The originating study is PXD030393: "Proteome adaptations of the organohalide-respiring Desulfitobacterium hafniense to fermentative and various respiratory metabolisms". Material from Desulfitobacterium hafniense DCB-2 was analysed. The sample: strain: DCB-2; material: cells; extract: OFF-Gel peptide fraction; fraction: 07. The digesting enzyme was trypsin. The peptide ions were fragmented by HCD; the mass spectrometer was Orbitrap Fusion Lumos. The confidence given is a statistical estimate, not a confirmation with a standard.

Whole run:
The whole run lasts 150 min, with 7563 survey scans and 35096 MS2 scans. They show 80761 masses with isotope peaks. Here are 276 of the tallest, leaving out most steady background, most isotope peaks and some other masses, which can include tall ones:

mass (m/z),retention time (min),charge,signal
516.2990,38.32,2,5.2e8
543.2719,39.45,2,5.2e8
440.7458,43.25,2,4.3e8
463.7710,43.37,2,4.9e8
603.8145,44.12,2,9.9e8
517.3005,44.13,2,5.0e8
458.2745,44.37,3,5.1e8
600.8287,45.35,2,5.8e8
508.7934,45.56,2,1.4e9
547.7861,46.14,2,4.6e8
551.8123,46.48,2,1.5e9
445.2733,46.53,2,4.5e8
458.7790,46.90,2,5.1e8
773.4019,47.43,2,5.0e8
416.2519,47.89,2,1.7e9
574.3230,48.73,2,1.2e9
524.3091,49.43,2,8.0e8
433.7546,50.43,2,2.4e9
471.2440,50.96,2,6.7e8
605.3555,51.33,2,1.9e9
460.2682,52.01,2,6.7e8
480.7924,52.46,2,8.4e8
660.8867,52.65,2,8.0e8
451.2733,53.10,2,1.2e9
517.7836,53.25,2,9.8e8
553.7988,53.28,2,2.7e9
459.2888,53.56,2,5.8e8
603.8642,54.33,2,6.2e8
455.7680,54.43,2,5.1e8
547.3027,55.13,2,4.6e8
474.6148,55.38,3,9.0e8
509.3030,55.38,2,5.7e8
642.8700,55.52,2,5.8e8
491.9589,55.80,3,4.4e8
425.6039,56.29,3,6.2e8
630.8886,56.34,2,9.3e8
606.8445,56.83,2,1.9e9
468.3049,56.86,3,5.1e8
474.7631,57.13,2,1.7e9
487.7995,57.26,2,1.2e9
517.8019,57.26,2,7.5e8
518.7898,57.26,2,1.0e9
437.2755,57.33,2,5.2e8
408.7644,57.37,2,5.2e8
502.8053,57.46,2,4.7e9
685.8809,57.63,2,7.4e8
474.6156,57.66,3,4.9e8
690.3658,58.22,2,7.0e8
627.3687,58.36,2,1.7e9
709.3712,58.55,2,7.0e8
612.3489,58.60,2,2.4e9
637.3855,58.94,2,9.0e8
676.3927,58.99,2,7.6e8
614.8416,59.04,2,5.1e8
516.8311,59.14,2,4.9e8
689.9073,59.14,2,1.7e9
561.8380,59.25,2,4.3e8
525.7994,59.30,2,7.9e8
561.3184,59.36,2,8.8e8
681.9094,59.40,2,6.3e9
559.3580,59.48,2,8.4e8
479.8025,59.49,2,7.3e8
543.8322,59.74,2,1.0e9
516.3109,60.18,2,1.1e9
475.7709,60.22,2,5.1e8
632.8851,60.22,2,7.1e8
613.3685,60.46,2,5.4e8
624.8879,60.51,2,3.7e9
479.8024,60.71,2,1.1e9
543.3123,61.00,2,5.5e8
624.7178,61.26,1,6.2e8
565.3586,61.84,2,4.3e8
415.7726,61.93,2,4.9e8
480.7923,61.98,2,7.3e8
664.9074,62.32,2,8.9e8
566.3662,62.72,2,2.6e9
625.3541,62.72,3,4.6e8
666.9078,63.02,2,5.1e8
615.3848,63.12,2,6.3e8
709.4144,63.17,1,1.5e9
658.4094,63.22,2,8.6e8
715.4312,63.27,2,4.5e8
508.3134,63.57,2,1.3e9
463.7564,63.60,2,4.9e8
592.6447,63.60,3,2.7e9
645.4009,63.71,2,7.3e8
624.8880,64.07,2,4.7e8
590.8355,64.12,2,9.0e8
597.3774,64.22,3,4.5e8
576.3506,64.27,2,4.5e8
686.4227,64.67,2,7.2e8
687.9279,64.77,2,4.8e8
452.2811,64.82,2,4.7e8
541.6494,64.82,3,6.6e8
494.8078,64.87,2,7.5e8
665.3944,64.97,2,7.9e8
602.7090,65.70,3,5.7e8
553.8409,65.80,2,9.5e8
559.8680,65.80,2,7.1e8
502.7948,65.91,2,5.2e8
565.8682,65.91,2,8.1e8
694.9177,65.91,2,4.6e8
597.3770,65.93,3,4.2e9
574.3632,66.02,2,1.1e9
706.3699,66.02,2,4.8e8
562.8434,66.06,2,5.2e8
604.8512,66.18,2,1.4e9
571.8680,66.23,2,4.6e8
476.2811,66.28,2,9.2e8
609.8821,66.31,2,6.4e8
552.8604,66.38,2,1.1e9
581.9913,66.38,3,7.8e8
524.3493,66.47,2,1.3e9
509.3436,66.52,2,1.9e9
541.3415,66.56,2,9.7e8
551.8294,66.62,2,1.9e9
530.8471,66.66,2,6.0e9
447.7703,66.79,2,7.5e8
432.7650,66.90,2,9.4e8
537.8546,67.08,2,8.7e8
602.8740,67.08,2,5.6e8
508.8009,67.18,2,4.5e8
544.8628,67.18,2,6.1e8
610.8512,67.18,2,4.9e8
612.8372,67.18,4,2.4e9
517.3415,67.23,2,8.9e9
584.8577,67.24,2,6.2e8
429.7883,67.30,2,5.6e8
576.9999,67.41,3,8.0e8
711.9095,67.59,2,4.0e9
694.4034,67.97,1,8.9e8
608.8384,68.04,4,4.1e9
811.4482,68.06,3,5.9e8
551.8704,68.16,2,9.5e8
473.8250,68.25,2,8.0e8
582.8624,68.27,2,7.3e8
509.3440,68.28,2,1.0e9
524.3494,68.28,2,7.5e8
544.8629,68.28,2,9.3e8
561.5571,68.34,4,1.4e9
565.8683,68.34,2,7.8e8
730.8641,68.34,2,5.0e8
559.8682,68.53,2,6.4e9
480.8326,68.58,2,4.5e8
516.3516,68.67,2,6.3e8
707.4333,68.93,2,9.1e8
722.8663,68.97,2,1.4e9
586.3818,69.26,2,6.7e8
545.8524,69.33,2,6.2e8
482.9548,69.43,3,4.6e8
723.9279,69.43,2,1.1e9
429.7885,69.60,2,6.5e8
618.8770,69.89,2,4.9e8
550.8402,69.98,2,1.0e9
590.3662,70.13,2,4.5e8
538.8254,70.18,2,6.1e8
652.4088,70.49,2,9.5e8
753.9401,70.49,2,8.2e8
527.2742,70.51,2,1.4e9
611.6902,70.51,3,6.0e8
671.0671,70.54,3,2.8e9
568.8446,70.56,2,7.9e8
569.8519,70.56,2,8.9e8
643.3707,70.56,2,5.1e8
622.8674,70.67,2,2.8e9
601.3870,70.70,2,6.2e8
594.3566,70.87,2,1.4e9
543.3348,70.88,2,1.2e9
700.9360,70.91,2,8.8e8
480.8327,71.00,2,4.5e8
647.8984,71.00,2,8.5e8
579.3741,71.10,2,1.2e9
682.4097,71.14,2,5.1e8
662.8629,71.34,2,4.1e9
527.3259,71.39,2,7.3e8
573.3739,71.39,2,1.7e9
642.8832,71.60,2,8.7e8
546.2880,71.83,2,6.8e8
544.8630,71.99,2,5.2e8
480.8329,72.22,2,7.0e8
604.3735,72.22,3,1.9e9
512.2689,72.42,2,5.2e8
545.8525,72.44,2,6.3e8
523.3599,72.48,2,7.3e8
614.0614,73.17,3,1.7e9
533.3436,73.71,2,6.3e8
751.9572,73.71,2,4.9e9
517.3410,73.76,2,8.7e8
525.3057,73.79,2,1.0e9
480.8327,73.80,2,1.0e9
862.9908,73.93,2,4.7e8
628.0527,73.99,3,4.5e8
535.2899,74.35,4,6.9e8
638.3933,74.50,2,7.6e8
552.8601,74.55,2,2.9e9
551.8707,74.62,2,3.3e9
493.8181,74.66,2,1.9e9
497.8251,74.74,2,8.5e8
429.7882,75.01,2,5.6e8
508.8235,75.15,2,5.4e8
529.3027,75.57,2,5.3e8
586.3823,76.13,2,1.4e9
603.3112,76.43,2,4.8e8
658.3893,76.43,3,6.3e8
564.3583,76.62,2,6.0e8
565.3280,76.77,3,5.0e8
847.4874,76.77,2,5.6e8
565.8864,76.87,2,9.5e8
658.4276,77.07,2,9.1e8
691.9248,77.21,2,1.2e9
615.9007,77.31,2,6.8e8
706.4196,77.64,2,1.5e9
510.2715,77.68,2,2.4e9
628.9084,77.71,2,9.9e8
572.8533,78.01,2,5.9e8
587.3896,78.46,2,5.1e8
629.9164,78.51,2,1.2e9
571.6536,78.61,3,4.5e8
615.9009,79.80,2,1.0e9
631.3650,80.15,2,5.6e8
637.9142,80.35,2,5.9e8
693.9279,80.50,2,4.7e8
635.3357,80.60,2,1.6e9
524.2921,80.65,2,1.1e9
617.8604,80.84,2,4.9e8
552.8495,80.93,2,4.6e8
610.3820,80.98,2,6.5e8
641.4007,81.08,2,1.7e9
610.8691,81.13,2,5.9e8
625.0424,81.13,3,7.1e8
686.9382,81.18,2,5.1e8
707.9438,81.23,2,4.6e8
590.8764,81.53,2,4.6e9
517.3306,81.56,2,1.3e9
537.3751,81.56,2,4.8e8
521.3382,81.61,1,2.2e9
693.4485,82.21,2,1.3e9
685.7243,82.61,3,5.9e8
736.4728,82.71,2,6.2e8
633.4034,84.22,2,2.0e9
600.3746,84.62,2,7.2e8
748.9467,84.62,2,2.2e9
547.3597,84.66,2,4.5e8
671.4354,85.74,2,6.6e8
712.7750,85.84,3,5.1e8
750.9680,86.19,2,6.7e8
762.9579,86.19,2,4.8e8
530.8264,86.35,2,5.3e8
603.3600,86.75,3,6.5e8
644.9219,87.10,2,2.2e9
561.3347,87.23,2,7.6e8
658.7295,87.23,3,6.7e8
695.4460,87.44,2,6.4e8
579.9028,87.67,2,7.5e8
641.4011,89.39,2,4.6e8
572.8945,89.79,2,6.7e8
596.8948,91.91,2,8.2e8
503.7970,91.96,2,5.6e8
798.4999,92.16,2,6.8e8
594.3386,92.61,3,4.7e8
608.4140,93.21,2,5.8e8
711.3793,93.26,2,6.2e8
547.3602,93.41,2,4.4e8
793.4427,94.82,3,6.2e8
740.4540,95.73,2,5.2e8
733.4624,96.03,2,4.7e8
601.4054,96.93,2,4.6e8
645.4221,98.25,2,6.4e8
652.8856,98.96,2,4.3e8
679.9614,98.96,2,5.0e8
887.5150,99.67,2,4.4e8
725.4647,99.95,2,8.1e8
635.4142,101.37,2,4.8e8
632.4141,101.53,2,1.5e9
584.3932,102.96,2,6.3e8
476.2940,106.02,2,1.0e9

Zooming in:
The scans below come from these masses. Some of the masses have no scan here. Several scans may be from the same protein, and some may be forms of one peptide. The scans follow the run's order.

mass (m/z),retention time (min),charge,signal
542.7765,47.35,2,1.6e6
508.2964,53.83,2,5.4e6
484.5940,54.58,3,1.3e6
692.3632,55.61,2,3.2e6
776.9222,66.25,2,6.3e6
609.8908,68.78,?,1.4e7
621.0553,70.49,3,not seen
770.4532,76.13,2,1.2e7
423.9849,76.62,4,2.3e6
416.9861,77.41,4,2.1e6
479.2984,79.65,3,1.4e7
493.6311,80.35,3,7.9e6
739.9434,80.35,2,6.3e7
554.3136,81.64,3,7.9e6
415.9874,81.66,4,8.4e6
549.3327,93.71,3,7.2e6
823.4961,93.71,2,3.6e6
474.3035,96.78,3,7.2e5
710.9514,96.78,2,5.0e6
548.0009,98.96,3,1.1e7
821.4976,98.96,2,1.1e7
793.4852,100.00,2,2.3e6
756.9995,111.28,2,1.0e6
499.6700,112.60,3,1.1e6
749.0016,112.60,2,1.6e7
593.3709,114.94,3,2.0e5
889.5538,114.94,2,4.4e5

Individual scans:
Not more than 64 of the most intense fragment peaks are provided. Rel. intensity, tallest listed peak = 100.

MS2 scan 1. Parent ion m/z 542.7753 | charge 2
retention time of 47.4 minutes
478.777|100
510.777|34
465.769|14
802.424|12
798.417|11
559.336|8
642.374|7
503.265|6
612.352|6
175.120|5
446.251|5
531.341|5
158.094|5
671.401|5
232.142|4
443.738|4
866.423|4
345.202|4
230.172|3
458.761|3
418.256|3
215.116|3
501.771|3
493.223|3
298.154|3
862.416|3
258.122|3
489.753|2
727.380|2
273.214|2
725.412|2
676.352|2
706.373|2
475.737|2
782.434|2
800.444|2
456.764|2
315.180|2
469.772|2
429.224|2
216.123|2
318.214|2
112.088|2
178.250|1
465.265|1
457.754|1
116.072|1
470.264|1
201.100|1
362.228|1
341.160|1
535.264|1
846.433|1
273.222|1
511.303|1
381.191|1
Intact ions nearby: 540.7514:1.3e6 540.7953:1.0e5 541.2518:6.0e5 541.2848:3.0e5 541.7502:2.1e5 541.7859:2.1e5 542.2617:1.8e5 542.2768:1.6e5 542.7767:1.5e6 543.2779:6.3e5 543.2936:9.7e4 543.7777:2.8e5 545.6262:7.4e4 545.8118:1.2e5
Fragment assignments: y1 175.120, y2 232.142, b1 345.202, b2 446.251, b3 559.336, b4 706.373, y1-NH3 158.094, y2-NH3 215.116, y3-CH4SO 315.180, y6-CH4SO 676.352, b4-CH4SO 642.374, b6-CH4SO 846.433, a2 418.256, a3 531.341, precursor-CH4SO^2 510.777, R-NH3 immonium 112.088, tag ion 230.172
Putative peptide: [TMT6plex]-DTLM[Oxidation]M[Oxidation]GR
Conf.: probable, 90%

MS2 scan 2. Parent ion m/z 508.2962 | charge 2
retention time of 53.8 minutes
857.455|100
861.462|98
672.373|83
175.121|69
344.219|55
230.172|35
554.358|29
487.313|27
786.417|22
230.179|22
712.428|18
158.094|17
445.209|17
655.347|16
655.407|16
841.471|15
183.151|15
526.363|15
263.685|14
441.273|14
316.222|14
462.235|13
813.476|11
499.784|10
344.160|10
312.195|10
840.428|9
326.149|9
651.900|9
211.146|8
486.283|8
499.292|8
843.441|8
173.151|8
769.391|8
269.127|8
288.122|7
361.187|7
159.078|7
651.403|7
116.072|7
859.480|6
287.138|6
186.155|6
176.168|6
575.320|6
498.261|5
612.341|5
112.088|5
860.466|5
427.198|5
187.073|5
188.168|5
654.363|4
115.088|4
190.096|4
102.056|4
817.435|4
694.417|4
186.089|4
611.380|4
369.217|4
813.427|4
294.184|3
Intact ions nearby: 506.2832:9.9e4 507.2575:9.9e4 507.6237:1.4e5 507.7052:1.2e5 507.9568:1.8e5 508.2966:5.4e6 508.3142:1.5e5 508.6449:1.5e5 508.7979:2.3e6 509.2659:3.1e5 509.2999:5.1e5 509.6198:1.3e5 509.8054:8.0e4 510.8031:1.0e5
Fragment assignments: y1 175.121, y3 361.187, y4 462.235, y5 575.320, y6 672.373, b1 344.219, b2 441.273, b3 554.358, b4 655.407, b5 712.428, b6 841.471, y1-NH3 158.094, y2-NH3 287.138, y3-NH3 344.160, y4-NH3 445.209, y6-H2O 654.363, y6-NH3 655.347, b5-H2O 694.417, a1 316.222, a3 526.363, a6 813.476, precursor-H2O^2 499.292, precursor-NH3^2 499.784, int. TG 159.078, int. PI-CO 183.151, int. GE 187.073, int. PI 211.146, int. TGE 288.122, int. PIT-H2O 294.184, int. PIT 312.195, int. PITG 369.217, int. PITGE 498.261, E immonium 102.056, R-NH3 immonium 112.088, tag ion 230.172
Putative peptide: [TMT6plex]-NPITGER
Conf.: confident, 99%

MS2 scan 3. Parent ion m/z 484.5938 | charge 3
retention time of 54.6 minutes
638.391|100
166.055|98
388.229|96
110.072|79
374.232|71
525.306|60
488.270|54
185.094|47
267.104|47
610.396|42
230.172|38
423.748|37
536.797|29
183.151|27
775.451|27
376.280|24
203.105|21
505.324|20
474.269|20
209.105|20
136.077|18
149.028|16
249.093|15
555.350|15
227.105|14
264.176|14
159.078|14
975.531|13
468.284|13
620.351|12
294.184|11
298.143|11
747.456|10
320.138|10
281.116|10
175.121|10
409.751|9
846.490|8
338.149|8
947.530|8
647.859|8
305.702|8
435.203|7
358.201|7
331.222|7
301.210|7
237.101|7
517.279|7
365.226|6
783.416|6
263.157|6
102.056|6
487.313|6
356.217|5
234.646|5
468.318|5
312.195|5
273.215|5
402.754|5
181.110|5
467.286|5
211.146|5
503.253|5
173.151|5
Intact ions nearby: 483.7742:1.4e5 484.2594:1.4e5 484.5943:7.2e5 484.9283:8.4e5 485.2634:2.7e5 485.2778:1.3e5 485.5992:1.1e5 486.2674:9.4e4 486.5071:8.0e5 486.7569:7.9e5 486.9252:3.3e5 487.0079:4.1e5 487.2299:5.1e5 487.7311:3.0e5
Fragment assignments: y1 166.055, y2 267.104, b1 331.222, b2 468.284, b2^2 234.646, b3 525.306, b3^2 263.157, b4 638.391, b5 775.451, b5^2 388.229, b6 846.490, b6^2 423.748, b7 975.531, b7^2 488.270, b8^2 536.797, y2-CH4SO 203.105, y2-H2O 249.093, a4 610.396, a5 747.456, int. HA-CO 181.110, int. PI-CO 183.151, int. HA 209.105, int. PI 211.146, int. EP 227.105, int. PIT-H2O 294.184, int. AEP 298.143, int. PIT 312.195, int. HAE-H2O 320.138, int. HAE 338.149, int. HAEP 435.203, E immonium 102.056, H immonium 110.072, tag ion 230.172
Putative peptide: [TMT6plex]-THGIHAEPITM[Oxidation]
Conf.: confident, 99%

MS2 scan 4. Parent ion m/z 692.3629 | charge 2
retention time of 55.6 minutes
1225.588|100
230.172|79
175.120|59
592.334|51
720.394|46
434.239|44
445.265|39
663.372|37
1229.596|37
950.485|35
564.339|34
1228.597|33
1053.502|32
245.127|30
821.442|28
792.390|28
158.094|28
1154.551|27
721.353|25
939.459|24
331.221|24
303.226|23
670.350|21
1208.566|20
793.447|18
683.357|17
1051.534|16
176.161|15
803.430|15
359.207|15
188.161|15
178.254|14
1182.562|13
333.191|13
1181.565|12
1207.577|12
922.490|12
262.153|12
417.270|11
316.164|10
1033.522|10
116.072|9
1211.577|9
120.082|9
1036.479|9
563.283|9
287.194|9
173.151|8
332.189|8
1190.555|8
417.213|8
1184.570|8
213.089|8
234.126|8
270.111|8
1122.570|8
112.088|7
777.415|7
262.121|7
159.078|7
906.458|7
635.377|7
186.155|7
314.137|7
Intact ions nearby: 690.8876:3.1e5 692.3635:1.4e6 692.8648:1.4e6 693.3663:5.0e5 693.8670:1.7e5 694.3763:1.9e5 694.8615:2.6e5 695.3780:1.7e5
Fragment assignments: y1 175.120, y2 262.153, y3 333.191, y4 434.239, y5 563.283, y7 721.353, y8 792.390, y9 939.459, y10 1053.502, b1 331.221, b2 445.265, b3 592.334, b4 663.372, b5 720.394, b6 821.442, b7 950.485, b8 1051.534, b9 1122.570, y1-NH3 158.094, y2-NH3 245.127, y3-NH3 316.164, y4-NH3 417.213, y10-NH3 1036.479, b6-H2O 803.430, b8-H2O 1033.522, a1 303.226, a2 417.270, a3 564.339, a4 635.377, a6 793.447, a7 922.490, precursor-H2O^2 683.357, int. GT 159.078, int. NF-CO 234.126, int. NF 262.121, R-NH3 immonium 112.088, F immonium 120.082, tag ion 230.172
Putative peptide: [TMT6plex]-TNFAGTETASR
Conf.: confident, 99%

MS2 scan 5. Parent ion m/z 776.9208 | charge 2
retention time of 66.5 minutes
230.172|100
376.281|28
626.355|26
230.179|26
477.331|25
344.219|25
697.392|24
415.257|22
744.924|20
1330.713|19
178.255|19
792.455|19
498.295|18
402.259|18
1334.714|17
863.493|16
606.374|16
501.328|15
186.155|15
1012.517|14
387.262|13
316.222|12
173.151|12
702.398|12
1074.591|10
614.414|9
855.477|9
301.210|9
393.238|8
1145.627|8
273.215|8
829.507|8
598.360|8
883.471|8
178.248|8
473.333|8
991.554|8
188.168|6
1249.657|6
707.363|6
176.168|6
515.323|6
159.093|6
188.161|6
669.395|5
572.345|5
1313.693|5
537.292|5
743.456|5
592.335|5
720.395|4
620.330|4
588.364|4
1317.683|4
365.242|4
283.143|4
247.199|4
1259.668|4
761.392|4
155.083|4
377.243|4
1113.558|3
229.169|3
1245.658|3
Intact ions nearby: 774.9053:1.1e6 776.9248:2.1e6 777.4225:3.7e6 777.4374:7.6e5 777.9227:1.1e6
Fragment assignments: y1 376.281, y2 477.331, y3 606.374, y4 792.455, y5 863.493, y6 991.554, b1 344.219, b2 415.257, b5 761.392, y3-H2O 588.364, y7-CH4SO 1074.591, y8-CH4SO 1145.627, b3-CH4SO 498.295, b4-CH4SO 626.355, b5-CH4SO 697.392, b6-CH4SO 883.471, b7-CH4SO 1012.517, a1 316.222, a2 387.262, precursor-CH4SO^2 744.924, W immonium 159.093, tag ion 230.172
Putative peptide: [TMT6plex]-NAM[Oxidation]QAWETK[TMT6plex]
Conf.: confident, 99%

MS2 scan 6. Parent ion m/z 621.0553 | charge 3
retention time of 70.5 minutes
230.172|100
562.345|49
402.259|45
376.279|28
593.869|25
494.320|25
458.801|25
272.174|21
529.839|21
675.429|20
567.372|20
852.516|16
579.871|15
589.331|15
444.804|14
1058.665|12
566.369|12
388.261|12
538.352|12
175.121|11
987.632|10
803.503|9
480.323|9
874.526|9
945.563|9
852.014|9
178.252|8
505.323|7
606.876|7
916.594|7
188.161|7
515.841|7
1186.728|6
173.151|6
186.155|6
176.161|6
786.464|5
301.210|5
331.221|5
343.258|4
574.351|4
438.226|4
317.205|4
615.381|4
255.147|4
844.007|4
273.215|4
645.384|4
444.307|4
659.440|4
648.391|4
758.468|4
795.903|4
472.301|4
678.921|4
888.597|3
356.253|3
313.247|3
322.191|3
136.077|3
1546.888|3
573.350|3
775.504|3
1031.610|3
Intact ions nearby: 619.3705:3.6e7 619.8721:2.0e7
Fragment assignments: y1 376.279, y2 505.323, y3 562.345, y4 675.429, y6 874.526, y7 945.563, b1 317.205, b3 803.503, b3^2 402.259, b4 916.594, b4^2 458.801, b5 987.632, b5^2 494.320, b6 1058.665, b6^2 529.839, b7 1186.728, b7^2 593.869, b9^2 678.921, y5-NH3 786.464, a4 888.597, precursor-NH3^3 615.381, tag ion 230.172
Putative peptide: [TMT6plex]-SK[TMT6plex]EIAAQIGEK[TMT6plex]
Conf.: confident, 99%

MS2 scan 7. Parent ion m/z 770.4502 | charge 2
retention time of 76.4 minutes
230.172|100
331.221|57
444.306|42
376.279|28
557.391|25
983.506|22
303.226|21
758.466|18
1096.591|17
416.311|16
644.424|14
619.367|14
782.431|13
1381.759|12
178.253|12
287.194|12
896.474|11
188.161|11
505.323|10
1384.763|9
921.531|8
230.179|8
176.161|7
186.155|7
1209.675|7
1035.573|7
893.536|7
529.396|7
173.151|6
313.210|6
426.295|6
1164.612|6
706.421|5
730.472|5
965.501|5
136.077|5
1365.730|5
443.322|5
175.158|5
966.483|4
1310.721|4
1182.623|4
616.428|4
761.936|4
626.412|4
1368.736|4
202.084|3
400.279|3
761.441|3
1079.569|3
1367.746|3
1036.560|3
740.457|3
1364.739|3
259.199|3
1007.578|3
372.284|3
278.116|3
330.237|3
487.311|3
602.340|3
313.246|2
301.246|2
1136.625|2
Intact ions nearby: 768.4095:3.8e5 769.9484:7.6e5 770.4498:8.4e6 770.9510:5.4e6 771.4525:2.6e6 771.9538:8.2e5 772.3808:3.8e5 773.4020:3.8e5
Fragment assignments: y1 376.279, y2 505.323, y3 619.367, y4 782.431, y5 896.474, y6 983.506, y7 1096.591, y8 1209.675, b1 331.221, b2 444.306, b3 557.391, b4 644.424, b5 758.466, b6 921.531, b7 1035.573, b8 1164.612, y2-H2O 487.311, y3-NH3 602.340, y6-H2O 965.501, y6-NH3 966.483, y7-NH3 1079.569, b2-H2O 426.295, b4-H2O 626.412, b5-H2O 740.457, a1 303.226, a2 416.311, a3 529.396, a4 616.428, a5 730.472, a6 893.536, a7 1007.578, a8 1136.625, precursor-H2O^2 761.441, precursor-NH3^2 761.936, int. SN 202.084, int. NY 278.116, Y immonium 136.077, tag ion 230.172
Putative peptide: [TMT6plex]-TILSNYNEK[TMT6plex]
Conf.: confident, 99%

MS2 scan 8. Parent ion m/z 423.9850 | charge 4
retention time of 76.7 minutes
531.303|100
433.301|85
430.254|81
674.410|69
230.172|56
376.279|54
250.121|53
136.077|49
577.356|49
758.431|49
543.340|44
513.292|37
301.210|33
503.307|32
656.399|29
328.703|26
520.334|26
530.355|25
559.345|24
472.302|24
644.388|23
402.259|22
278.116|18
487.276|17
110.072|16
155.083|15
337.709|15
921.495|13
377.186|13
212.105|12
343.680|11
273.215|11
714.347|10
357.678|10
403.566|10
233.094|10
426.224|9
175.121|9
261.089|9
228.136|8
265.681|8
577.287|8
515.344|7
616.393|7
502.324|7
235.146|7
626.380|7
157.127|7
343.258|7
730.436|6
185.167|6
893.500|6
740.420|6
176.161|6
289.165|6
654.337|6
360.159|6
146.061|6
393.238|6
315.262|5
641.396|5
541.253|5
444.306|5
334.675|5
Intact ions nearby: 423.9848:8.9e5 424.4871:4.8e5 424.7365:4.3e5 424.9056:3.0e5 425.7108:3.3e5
Fragment assignments: y1 175.121, y2 289.165, y3 426.224, y4 541.253, y5 654.337, b2 577.287, b3 714.347, b3^2 357.678, H immonium 110.072, tag ion 230.172
Putative peptide: [TMT6plex]-EW[Dioxidation]HLVILDHNR
Conf.: possible, 40%
Could also be: anything else, possible, 60%

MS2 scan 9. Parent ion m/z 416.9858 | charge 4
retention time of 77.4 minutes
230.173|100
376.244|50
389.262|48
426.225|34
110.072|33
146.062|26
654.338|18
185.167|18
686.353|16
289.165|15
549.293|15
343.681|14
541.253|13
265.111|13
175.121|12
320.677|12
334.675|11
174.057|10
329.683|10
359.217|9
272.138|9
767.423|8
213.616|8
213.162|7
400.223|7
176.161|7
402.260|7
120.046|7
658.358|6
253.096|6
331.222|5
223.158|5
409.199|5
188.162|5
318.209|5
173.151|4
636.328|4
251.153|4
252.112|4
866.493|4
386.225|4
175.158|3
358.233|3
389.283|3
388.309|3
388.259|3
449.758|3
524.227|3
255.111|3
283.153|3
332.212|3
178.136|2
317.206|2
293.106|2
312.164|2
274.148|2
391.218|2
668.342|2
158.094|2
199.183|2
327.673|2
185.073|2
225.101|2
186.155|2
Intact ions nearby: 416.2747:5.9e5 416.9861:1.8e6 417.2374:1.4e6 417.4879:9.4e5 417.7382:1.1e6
Fragment assignments: y1 175.121, y2 289.165, y3 426.225, y3^2 213.616, y4 541.253, y5 654.338, y5^2 327.673, y6 767.423, y7 866.493, b1 359.217, b2 549.293, b3 686.353, b3^2 343.681, b4^2 400.223, b5^2 449.758, y1-NH3 158.094, y2-NH3 272.138, y3-NH3 409.199, y4-NH3 524.227, y5-H2O 636.328, b3-H2O 668.342, b3-H2O^2 334.675, b4-H2O^2 391.218, a1 331.222, a3 658.358, H immonium 110.072, tag ion 230.173
Putative peptide: [TMT6plex]-EW[Trp->Kynurenin]HLVILDHNR
Conf.: probable, 90%

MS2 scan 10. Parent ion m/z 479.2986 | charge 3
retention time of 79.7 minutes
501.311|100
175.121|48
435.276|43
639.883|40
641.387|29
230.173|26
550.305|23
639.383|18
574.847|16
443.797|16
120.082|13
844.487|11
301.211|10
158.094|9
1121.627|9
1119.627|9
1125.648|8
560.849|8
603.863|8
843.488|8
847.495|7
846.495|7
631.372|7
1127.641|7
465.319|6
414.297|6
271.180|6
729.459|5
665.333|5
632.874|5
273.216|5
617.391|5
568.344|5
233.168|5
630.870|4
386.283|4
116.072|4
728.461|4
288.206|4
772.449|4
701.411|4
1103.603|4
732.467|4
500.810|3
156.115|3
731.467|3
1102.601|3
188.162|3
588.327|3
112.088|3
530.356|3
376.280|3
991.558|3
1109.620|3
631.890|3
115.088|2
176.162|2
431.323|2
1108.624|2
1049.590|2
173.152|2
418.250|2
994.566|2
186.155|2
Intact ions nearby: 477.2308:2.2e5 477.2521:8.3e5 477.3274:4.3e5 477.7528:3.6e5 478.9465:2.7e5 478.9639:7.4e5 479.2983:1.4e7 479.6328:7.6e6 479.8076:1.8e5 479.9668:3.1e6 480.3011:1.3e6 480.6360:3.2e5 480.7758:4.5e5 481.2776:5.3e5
Fragment assignments: y1 175.121, y2 288.206, y3 435.276, y4 550.305, y5 665.333, y7^2 568.344, b1 301.211, b2 414.297, b3^2 386.283, b4^2 443.797, b5^2 501.311, b6^2 574.847, y1-NH3 158.094, y2-NH3 271.180, y3-NH3 418.250, a1 273.216, int. K[TMT6plex]DD 588.327, int. LK[TMT6plex]DD 701.411, R-NH3 immonium 112.088, F immonium 120.082, tag ion 230.173
Putative peptide: [TMT6plex]-ALK[TMT6plex]DDFLR
Conf.: confident, 99%

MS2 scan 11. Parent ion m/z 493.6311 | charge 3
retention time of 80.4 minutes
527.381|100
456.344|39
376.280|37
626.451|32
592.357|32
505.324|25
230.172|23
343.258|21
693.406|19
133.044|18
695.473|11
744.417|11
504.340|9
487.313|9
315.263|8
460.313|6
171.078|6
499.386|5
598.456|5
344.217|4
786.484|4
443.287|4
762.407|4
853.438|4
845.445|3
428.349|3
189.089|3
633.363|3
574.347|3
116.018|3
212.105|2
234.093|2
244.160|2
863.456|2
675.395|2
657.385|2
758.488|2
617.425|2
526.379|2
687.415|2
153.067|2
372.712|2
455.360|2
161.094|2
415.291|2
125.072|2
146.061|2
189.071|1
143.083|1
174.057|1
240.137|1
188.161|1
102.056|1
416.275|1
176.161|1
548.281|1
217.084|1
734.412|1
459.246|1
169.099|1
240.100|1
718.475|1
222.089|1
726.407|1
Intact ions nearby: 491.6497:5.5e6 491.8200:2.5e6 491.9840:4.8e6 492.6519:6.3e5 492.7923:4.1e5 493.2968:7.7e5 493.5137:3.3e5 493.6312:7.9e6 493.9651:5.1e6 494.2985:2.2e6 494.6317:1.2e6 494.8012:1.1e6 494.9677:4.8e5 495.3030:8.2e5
Fragment assignments: y1 376.280, y2 505.324, y3 592.357, y4 693.406, y5 853.438, b1 343.258, b2 456.344, b3 527.381, b4 626.451, b5 786.484, y2-H2O 487.313, y2-H2O^2 244.160, y3-H2O 574.347, y4-H2O 675.395, a1 315.263, a2 428.349, a3 499.386, a4 598.456, a5 758.488, int. TS-CO 161.094, int. TS-H2O 171.078, int. TS 189.089, int. SE 217.084, E immonium 102.056, C(cam) immonium 133.044, tag ion 230.172
Putative peptide: [TMT6plex]-IIAVC[Carbamidomethyl]TSEK[TMT6plex]
Conf.: confident, 99%

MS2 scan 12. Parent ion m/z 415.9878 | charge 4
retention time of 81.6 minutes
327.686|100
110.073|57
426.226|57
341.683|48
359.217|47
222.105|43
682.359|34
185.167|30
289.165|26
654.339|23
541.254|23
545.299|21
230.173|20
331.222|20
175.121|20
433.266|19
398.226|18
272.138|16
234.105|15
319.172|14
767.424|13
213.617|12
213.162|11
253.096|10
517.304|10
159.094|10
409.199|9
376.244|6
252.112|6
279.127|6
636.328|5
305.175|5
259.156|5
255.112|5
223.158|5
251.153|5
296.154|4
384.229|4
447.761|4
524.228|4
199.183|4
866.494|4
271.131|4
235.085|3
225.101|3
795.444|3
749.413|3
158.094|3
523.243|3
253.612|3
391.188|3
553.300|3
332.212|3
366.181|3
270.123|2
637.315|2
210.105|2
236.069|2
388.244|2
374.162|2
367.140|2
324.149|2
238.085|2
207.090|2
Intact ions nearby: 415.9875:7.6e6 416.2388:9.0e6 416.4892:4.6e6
Relative to scan 9, the neutral mass is about 3.99 Da lighter. Recurring here: scan 9's y1, y2, y3, y3^2, y4, y5, y6 and y7. Moved by the same mass, divided by the ion's charge: that scan's b2 to 545.299, b3 to 682.359, b3^2 to 341.683, b4^2 to 398.226, b5^2 to 447.761.
Fragment assignments: y1 175.121, y2 289.165, y3 426.226, y3^2 213.617, y4 541.254, y4^2 271.131, y5 654.339, y6 767.424, y7 866.494, b1 359.217, b2 545.299, b3 682.359, b3^2 341.683, b4 795.444, b4^2 398.226, b5^2 447.761, y1-NH3 158.094, y2-NH3 272.138, y3-NH3 409.199, y4-H2O 523.243, y4-NH3 524.228, y5-H2O 636.328, y5-NH3 637.315, y6-H2O 749.413, a1 331.222, a2 517.304, int. LV-CO 185.167, int. LV 213.162, int. HL-CO 223.158, int. DH-CO 225.101, int. HL 251.153, int. HN 252.112, int. DH 253.096, int. WH-CO 296.154, int. WH 324.149, int. LDH 366.181, int. DHN 367.140, H immonium 110.073, W immonium 159.094, tag ion 230.173
Putative peptide: [TMT6plex]-EWHLVILDHNR
Conf.: confident, 99%

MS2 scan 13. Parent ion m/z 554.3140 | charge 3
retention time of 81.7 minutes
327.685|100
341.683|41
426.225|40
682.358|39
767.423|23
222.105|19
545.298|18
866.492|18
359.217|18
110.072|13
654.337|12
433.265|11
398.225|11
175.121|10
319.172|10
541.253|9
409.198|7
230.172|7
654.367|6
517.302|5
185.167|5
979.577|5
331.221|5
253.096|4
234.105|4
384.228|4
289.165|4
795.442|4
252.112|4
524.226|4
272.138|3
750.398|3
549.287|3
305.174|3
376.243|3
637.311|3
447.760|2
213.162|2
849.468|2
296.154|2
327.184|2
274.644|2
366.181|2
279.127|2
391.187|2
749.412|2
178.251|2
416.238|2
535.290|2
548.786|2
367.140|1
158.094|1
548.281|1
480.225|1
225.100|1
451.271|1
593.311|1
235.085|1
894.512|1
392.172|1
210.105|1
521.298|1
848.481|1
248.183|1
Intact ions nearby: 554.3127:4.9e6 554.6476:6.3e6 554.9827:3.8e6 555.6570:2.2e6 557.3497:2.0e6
Same neutral mass as scan 12, in a different charge state and at about the same time. The peaks in common include scan 12's b5^2, y1, y2, y3, y4, y5, y6 and y7.
Fragment assignments: y1 175.121, y2 289.165, y3 426.225, y4 541.253, y5 654.337, y6 767.423, y7 866.492, y8 979.577, b1 359.217, b2 545.298, b3 682.358, b3^2 341.683, b4 795.442, b4^2 398.225, b5 894.512, b5^2 447.760, y1-NH3 158.094, y2-NH3 272.138, y3-NH3 409.198, y4-NH3 524.226, y5-NH3 637.311, y6-H2O 749.412, y6-NH3 750.398, y7-H2O 848.481, y7-NH3 849.468, a1 331.221, a2 517.302, a3 654.367, int. LV-CO 185.167, int. LV 213.162, int. DH-CO 225.100, int. HN 252.112, int. DH 253.096, int. LDH 366.181, int. DHN 367.140, int. LDHN 480.225, H immonium 110.072, tag ion 230.172
Putative peptide: [TMT6plex]-EWHLVILDHNR
Conf.: confident, 99%

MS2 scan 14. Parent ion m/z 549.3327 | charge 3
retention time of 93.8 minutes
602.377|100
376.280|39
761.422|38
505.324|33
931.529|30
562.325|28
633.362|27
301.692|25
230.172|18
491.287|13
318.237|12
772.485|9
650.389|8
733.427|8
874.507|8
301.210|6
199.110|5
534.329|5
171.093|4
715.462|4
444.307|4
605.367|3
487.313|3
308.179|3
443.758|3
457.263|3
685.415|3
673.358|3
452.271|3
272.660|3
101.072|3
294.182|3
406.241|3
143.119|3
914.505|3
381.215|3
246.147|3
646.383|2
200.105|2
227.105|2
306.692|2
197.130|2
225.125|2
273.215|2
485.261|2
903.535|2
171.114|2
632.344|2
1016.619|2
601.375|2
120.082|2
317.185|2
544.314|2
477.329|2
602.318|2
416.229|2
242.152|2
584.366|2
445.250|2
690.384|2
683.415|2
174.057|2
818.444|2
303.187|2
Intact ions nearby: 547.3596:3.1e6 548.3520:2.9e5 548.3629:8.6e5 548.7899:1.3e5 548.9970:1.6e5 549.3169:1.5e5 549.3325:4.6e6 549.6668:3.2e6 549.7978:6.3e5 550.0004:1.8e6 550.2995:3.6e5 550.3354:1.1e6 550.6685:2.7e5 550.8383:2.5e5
Fragment assignments: y1 376.280, y2 505.324, y3 602.377, y3^2 301.692, y4 715.462, y5 772.485, b1 301.210, b2 491.287, b3 562.325, b4 633.362, b5 761.422, b6 874.507, b7 931.529, y2-H2O 487.313, y3-H2O 584.366, b3-H2O 544.314, b7-NH3 914.505, a1 273.215, a3 534.329, a4 605.367, a5 733.427, a7 903.535, int. LG-CO 143.119, int. LG 171.114, int. PE-CO 199.110, int. AQ 200.105, int. PE 227.105, int. QL 242.152, Q immonium 101.072, tag ion 230.172
Putative peptide: [TMT6plex]-AW[Trp->Kynurenin]AAQLGLPEK[TMT6plex]
Conf.: probable, 90%

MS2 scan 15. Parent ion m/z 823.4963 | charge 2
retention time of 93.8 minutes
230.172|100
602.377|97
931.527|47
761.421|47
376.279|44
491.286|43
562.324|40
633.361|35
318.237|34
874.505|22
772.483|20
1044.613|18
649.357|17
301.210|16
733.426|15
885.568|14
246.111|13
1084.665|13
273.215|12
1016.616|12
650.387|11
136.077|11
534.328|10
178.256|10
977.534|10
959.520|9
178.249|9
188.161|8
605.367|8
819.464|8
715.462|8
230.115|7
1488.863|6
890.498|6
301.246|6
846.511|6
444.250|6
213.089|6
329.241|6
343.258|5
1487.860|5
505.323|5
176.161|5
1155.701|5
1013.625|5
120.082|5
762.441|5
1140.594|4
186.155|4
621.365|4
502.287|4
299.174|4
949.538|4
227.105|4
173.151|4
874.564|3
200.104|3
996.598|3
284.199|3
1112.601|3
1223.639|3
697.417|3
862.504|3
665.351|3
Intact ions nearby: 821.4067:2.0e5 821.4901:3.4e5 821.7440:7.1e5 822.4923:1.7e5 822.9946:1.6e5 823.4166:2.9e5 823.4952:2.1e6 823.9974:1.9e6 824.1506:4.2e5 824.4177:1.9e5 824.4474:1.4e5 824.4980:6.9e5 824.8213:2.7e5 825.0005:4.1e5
The same neutral mass as scan 14, at another charge and at about the same time. The peaks in common include that scan's b5, b6, b7, y1, y2, y3, y4 and y5.
Fragment assignments: y1 376.279, y2 505.323, y3 602.377, y4 715.462, y5 772.483, y6 885.568, y7 1013.625, y8 1084.665, y9 1155.701, b1 301.210, b2 491.286, b3 562.324, b4 633.361, b5 761.421, b6 874.505, b7 931.527, b8 1044.613, y7-NH3 996.598, a1 273.215, a3 534.328, a4 605.367, a5 733.426, a6 846.511, a8 1016.616, int. AQ 200.104, int. PE 227.105, int. LGL 284.199, int. QLG 299.174, tag ion 230.172
Putative peptide: [TMT6plex]-AW[Trp->Kynurenin]AAQLGLPEK[TMT6plex]
Conf.: probable, 90%

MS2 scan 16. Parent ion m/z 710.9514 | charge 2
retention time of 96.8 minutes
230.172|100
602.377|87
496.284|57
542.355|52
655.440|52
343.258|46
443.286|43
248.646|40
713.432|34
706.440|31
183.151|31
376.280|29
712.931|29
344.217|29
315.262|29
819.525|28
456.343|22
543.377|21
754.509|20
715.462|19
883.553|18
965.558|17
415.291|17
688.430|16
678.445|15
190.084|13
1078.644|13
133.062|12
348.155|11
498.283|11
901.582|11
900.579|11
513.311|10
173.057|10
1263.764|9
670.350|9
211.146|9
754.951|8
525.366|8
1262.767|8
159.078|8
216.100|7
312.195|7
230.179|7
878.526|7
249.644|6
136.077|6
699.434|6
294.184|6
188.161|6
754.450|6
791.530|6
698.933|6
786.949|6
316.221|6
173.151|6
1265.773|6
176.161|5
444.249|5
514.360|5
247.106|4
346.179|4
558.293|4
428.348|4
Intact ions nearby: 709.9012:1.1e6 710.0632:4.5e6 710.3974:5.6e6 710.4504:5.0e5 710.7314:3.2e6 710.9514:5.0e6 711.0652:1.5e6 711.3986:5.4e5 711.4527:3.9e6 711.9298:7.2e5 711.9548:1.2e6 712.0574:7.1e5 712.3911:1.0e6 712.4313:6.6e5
Fragment assignments: y1 376.280, y3 602.377, y4 715.462, y5 878.526, y6 965.558, y7 1078.644, b1 343.258, b2 456.343, b3 543.377, b4 706.440, b5 819.525, b3-H2O 525.366, b4-H2O 688.430, a1 315.262, a2 428.348, a4 678.445, a5 791.530, Y immonium 136.077, tag ion 230.172
Putative peptide: [TMT6plex]-IISYLPEK[TMT6plex]
Conf.: confident, 99%

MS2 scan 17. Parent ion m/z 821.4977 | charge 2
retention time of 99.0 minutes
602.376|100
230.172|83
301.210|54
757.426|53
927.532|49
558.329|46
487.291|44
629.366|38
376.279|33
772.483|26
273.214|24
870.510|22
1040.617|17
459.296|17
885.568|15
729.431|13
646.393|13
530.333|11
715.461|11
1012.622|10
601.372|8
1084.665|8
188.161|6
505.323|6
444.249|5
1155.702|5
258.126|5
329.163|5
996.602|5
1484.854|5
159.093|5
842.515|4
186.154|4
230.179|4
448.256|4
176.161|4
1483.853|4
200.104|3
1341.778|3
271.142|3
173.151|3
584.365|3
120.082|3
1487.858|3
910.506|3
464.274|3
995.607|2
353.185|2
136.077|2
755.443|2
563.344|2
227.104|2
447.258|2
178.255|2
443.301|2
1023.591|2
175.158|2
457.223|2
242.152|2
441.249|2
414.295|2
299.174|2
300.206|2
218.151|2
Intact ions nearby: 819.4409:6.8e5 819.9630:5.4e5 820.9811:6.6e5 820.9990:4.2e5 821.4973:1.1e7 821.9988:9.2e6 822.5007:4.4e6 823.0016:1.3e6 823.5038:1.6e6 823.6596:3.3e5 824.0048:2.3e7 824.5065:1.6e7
Compared with scan 14, this peptide measures about 4.00 Da lighter. Recurring here: that scan's b1, y1, y2, y3, y4 and y5. Moved by the same mass: scan 14's b2 to 487.291, b3 to 558.329, b4 to 629.366, b5 to 757.426, b6 to 870.510.
Fragment assignments: y1 376.279, y2 505.323, y3 602.376, y4 715.461, y5 772.483, y6 885.568, y8 1084.665, y9 1155.702, y10 1341.778, b1 301.210, b2 487.291, b3 558.329, b4 629.366, b5 757.426, b6 870.510, b7 927.532, b8 1040.617, y3-H2O 584.365, y7-NH3 996.602, b7-NH3 910.506, b8-NH3 1023.591, a1 273.214, a2 459.296, a3 530.333, a4 601.372, a5 729.431, a6 842.515, a8 1012.622, int. AQ 200.104, int. PE 227.104, int. QL 242.152, int. WA 258.126, int. AAQ 271.142, int. QLG 299.174, int. WAA 329.163, int. WAAQ 457.223, W immonium 159.093, tag ion 230.172
Putative peptide: [TMT6plex]-AWAAQLGLPEK[TMT6plex]
Conf.: confident, 99%

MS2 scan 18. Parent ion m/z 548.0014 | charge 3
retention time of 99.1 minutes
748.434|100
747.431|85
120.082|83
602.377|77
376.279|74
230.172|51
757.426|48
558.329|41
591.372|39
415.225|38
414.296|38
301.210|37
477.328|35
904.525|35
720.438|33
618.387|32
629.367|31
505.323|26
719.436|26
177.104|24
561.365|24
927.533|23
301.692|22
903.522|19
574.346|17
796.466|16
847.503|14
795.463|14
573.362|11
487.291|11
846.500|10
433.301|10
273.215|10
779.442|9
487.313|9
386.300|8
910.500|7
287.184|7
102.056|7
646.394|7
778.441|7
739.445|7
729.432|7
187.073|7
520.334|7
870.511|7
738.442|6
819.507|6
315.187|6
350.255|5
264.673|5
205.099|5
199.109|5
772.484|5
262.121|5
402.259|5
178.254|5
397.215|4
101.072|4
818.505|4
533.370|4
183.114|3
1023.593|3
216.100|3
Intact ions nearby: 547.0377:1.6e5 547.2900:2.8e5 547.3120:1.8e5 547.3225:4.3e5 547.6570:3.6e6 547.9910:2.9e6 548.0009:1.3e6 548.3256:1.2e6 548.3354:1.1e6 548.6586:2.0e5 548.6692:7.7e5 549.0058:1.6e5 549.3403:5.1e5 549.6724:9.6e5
The same neutral mass as scan 17, in a different charge state and at about the same time. Shared peaks include scan 17's b4, b5, b6, b7, y1, y2, y3 and y5.
Fragment assignments: y1 376.279, y2 505.323, y3 602.377, y3^2 301.692, y5 772.484, b1 301.210, b2 487.291, b3 558.329, b4 629.367, b5 757.426, b6 870.511, b7 927.533, y2-H2O 487.313, b7-NH3 910.500, b8-NH3 1023.593, a1 273.215, a5 729.432, int. GLPE 397.215, Q immonium 101.072, E immonium 102.056, tag ion 230.172
Putative peptide: [TMT6plex]-AWAAQLGLPEK[TMT6plex]
Conf.: confident, 99%
Likely co-fragmented peptide: [TMT6plex]-AIFGEVGFNTK[TMT6plex] (3+), giving b2 414.296, y2 477.328, b3 561.365, y3 591.372, b4 618.387, y4 738.442, b5 747.431, y5 795.463, b6 846.500, b7 903.522

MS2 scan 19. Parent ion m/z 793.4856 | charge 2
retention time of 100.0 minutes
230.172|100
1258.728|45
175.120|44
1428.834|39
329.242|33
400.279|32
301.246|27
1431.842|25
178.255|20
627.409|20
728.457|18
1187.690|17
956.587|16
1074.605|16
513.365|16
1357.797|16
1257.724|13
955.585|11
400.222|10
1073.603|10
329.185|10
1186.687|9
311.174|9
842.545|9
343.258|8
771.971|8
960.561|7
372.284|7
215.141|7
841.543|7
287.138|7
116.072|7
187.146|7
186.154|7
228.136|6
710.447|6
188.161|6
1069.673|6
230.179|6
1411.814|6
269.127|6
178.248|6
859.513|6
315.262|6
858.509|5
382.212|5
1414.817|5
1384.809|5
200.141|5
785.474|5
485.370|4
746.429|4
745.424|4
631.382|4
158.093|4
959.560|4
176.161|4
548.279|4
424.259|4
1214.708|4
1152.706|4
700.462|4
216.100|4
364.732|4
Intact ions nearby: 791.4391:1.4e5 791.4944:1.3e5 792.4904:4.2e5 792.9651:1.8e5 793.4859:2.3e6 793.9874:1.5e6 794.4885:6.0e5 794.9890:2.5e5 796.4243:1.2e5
Fragment assignments: y1 175.120, y5 631.382, y6 745.424, y7 858.509, y8 959.560, y9 1073.603, y10 1186.687, y11 1257.724, b1 329.242, b2 400.279, b3 513.365, b4 627.409, b5 728.457, b6 841.543, b7 955.585, y1-NH3 158.093, y2-NH3 287.138, y3-NH3 400.222, b5-H2O 710.447, a1 301.246, a2 372.284, a3 485.370, a5 700.462, int. LNT-H2O 311.174, int. LNT 329.185, tag ion 230.172
Putative peptide: [TMT6plex]-VALNTINLTLER
Conf.: confident, 99%

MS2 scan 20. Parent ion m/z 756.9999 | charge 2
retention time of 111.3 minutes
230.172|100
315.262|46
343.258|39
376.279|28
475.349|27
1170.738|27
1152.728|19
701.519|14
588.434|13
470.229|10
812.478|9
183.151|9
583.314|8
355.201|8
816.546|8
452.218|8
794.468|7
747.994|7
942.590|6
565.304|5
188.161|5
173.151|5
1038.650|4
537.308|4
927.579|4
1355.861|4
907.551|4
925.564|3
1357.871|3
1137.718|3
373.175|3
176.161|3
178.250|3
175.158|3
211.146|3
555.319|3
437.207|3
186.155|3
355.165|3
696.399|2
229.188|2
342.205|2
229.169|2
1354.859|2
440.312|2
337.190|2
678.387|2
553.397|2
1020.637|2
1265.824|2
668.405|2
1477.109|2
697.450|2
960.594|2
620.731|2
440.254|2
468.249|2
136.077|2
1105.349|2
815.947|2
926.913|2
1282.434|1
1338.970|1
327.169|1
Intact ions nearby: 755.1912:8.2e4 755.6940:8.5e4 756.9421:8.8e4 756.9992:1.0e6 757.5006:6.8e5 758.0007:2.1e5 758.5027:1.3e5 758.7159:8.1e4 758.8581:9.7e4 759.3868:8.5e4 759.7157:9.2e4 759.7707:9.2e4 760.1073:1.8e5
Fragment assignments: none
Putative peptide: no peptide assigned

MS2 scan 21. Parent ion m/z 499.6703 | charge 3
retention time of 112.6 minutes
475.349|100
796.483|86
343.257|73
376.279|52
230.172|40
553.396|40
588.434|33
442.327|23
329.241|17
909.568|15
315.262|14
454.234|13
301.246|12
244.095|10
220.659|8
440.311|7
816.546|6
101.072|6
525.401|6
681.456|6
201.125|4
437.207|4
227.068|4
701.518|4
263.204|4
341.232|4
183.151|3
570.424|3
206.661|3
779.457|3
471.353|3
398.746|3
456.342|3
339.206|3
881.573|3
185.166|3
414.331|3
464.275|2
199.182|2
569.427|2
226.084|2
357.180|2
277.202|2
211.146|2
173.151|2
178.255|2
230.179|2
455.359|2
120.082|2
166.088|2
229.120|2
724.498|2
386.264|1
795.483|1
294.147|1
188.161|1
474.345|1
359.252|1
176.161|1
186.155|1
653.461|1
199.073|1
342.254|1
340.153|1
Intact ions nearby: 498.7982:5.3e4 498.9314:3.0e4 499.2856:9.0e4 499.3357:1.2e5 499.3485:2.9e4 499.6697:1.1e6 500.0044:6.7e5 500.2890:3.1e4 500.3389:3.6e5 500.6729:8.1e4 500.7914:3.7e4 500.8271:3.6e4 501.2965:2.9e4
Fragment assignments: y1 376.279, y2 475.349, y3 588.434, y4 701.518, y5 816.546, b1 343.257, b2 440.311, b3 553.396, b4 681.456, b5 796.483, b6 909.568, y1-NH3 359.252, y3-H2O 570.424, b5-NH3 779.457, a1 315.262, a3 525.401, a4 653.461, a6 881.573, int. PL-CO 183.151, int. DL-CO 201.125, int. PL 211.146, int. DL 229.120, int. QD 244.095, int. PLQ 339.206, int. LQD 357.180, int. PLQD 454.234, Q immonium 101.072, tag ion 230.172
Putative peptide: [TMT6plex]-IPLQDLIVK[TMT6plex]
Conf.: confident, 99%

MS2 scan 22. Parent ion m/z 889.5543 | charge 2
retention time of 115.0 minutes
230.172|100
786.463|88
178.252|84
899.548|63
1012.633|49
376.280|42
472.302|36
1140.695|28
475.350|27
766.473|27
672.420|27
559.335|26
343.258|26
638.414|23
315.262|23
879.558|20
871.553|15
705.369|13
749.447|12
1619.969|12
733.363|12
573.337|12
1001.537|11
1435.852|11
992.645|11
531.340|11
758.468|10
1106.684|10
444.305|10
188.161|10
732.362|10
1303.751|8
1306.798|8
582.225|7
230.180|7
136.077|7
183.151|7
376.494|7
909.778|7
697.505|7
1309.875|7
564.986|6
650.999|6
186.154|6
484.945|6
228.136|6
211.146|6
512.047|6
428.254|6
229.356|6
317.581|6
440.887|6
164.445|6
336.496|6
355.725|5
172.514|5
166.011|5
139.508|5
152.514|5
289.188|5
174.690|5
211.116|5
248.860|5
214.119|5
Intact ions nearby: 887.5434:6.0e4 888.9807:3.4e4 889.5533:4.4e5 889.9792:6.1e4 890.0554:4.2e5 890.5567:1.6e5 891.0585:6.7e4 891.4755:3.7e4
Fragment assignments: y1 376.280, y2 475.350, y3 638.414, y4 766.473, y5 879.558, y6 992.645, y7 1106.684, y9 1306.798, y10 1435.852, b1 343.258, b2 472.302, b3 559.335, b4 672.420, b5 786.463, b6 899.548, b7 1012.633, b8 1140.695, b9 1303.751, y4-NH3 749.447, a1 315.262, a2 444.305, a3 531.340, a5 758.468, a6 871.553, int. LN 228.136, int. SLNL 428.254, Y immonium 136.077, tag ion 230.172
Putative peptide: [TMT6plex]-IESLNLIQYVK[TMT6plex]
Conf.: confident, 99%

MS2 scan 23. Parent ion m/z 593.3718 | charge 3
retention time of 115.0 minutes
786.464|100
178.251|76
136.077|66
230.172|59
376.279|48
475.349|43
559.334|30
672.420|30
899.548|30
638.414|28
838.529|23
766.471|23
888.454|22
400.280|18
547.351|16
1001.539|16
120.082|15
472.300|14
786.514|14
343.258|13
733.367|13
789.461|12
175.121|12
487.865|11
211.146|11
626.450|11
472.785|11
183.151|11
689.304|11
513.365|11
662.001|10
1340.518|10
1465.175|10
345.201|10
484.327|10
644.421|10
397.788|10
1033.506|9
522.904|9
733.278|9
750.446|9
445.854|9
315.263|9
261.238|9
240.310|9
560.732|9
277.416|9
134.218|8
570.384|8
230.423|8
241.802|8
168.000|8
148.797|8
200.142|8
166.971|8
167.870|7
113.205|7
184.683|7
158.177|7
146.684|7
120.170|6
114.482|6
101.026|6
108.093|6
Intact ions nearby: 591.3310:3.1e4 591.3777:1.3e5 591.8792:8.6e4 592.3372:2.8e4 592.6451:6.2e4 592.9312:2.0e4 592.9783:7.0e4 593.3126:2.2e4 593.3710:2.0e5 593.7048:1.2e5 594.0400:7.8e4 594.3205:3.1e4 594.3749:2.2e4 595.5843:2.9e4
The same neutral mass as scan 22, in a different charge state and at about the same time. Shared peaks include that scan's b3, b4, b5, b6, y1, y2, y3 and y4.
Fragment assignments: y1 376.279, y2 475.349, y3 638.414, y4 766.471, b1 343.258, b2 472.300, b3 559.334, b4 672.420, b5 786.464, b6 899.548, a1 315.263, a4 644.421, Y immonium 136.077, tag ion 230.172
Putative peptide: [TMT6plex]-IESLNLIQYVK[TMT6plex]
Conf.: confident, 99%

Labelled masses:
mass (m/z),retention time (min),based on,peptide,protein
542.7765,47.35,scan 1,[TMT6plex]-DTLM[Oxidation]M[Oxidation]GR,Adenylosuccinate lyase (B8FP00)
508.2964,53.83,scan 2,[TMT6plex]-NPITGER,Adenylosuccinate lyase (B8FP00)
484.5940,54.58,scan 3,[TMT6plex]-THGIHAEPITM[Oxidation],Adenylosuccinate lyase (B8FP00)
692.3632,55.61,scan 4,[TMT6plex]-TNFAGTETASR,Zinc finger CDGSH-type domain protein (B8FV11)
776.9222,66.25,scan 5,[TMT6plex]-NAM[Oxidation]QAWETK[TMT6plex],Adenylosuccinate lyase (B8FP00)
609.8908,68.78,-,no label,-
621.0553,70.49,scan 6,[TMT6plex]-SK[TMT6plex]EIAAQIGEK[TMT6plex],Peptide-binding protein (B8G0Q3)
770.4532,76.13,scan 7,[TMT6plex]-TILSNYNEK[TMT6plex],ABC transporter related (B8FV66)
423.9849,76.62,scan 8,[TMT6plex]-EW[Dioxidation]HLVILDHNR (only a guess),"Iron-sulfur cluster binding protein (B8G1M6), if the peptide is right"
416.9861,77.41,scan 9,[TMT6plex]-EW[Trp->Kynurenin]HLVILDHNR,Iron-sulfur cluster binding protein (B8G1M6)
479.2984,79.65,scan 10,[TMT6plex]-ALK[TMT6plex]DDFLR,Iron-sulfur cluster binding protein (B8G1M6)
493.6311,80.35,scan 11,[TMT6plex]-IIAVC[Carbamidomethyl]TSEK[TMT6plex],MOSC domain containing protein (B8FNT3)
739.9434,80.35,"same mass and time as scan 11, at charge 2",[TMT6plex]-IIAVC[Carbamidomethyl]TSEK[TMT6plex],MOSC domain containing protein (B8FNT3)
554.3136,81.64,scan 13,[TMT6plex]-EWHLVILDHNR,Iron-sulfur cluster binding protein (B8G1M6)
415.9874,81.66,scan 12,[TMT6plex]-EWHLVILDHNR,Iron-sulfur cluster binding protein (B8G1M6)
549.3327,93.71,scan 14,[TMT6plex]-AW[Trp->Kynurenin]AAQLGLPEK[TMT6plex],nadE
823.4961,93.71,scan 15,[TMT6plex]-AW[Trp->Kynurenin]AAQLGLPEK[TMT6plex],nadE
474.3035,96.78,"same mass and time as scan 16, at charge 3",[TMT6plex]-IISYLPEK[TMT6plex],ABC transporter related (B8FV66)
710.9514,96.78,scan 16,[TMT6plex]-IISYLPEK[TMT6plex],ABC transporter related (B8FV66)
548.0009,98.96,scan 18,[TMT6plex]-AWAAQLGLPEK[TMT6plex],nadE
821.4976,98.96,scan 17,[TMT6plex]-AWAAQLGLPEK[TMT6plex],nadE
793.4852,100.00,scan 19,[TMT6plex]-VALNTINLTLER,ABC transporter related (B8FV66)
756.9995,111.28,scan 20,no label,-
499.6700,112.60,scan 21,[TMT6plex]-IPLQDLIVK[TMT6plex],Iron-sulfur cluster binding protein (B8G1M6)
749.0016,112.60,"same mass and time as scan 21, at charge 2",[TMT6plex]-IPLQDLIVK[TMT6plex],Iron-sulfur cluster binding protein (B8G1M6)
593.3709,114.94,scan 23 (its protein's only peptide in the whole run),[TMT6plex]-IESLNLIQYVK[TMT6plex],Uncharacterized protein (B8FQG1) (rests on one peptide)
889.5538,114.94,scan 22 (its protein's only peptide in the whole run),[TMT6plex]-IESLNLIQYVK[TMT6plex],Uncharacterized protein (B8FQG1) (rests on one peptide)

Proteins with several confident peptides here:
- Scans 1, 2, 3 and 5: 4 peptides of Adenylosuccinate lyase (Dhaf_1473, B8FP00). These scans cover residues 133-150, 270-276 and 378-386 of its 431 residues.
- Scans 7, 16 and 19: 3 peptides of ABC transporter related (Dhaf_2548, B8FV66). These scans cover residues 18-29, 75-82 and 169-177 of its 232 residues.
- Scans 9, 10, 12, 13 and 21: 3 peptides of Iron-sulfur cluster binding protein (Dhaf_3260, B8G1M6). These scans cover residues 16-23, 287-297 and 377-385 of its 480 residues. Scan 8 may belong here too.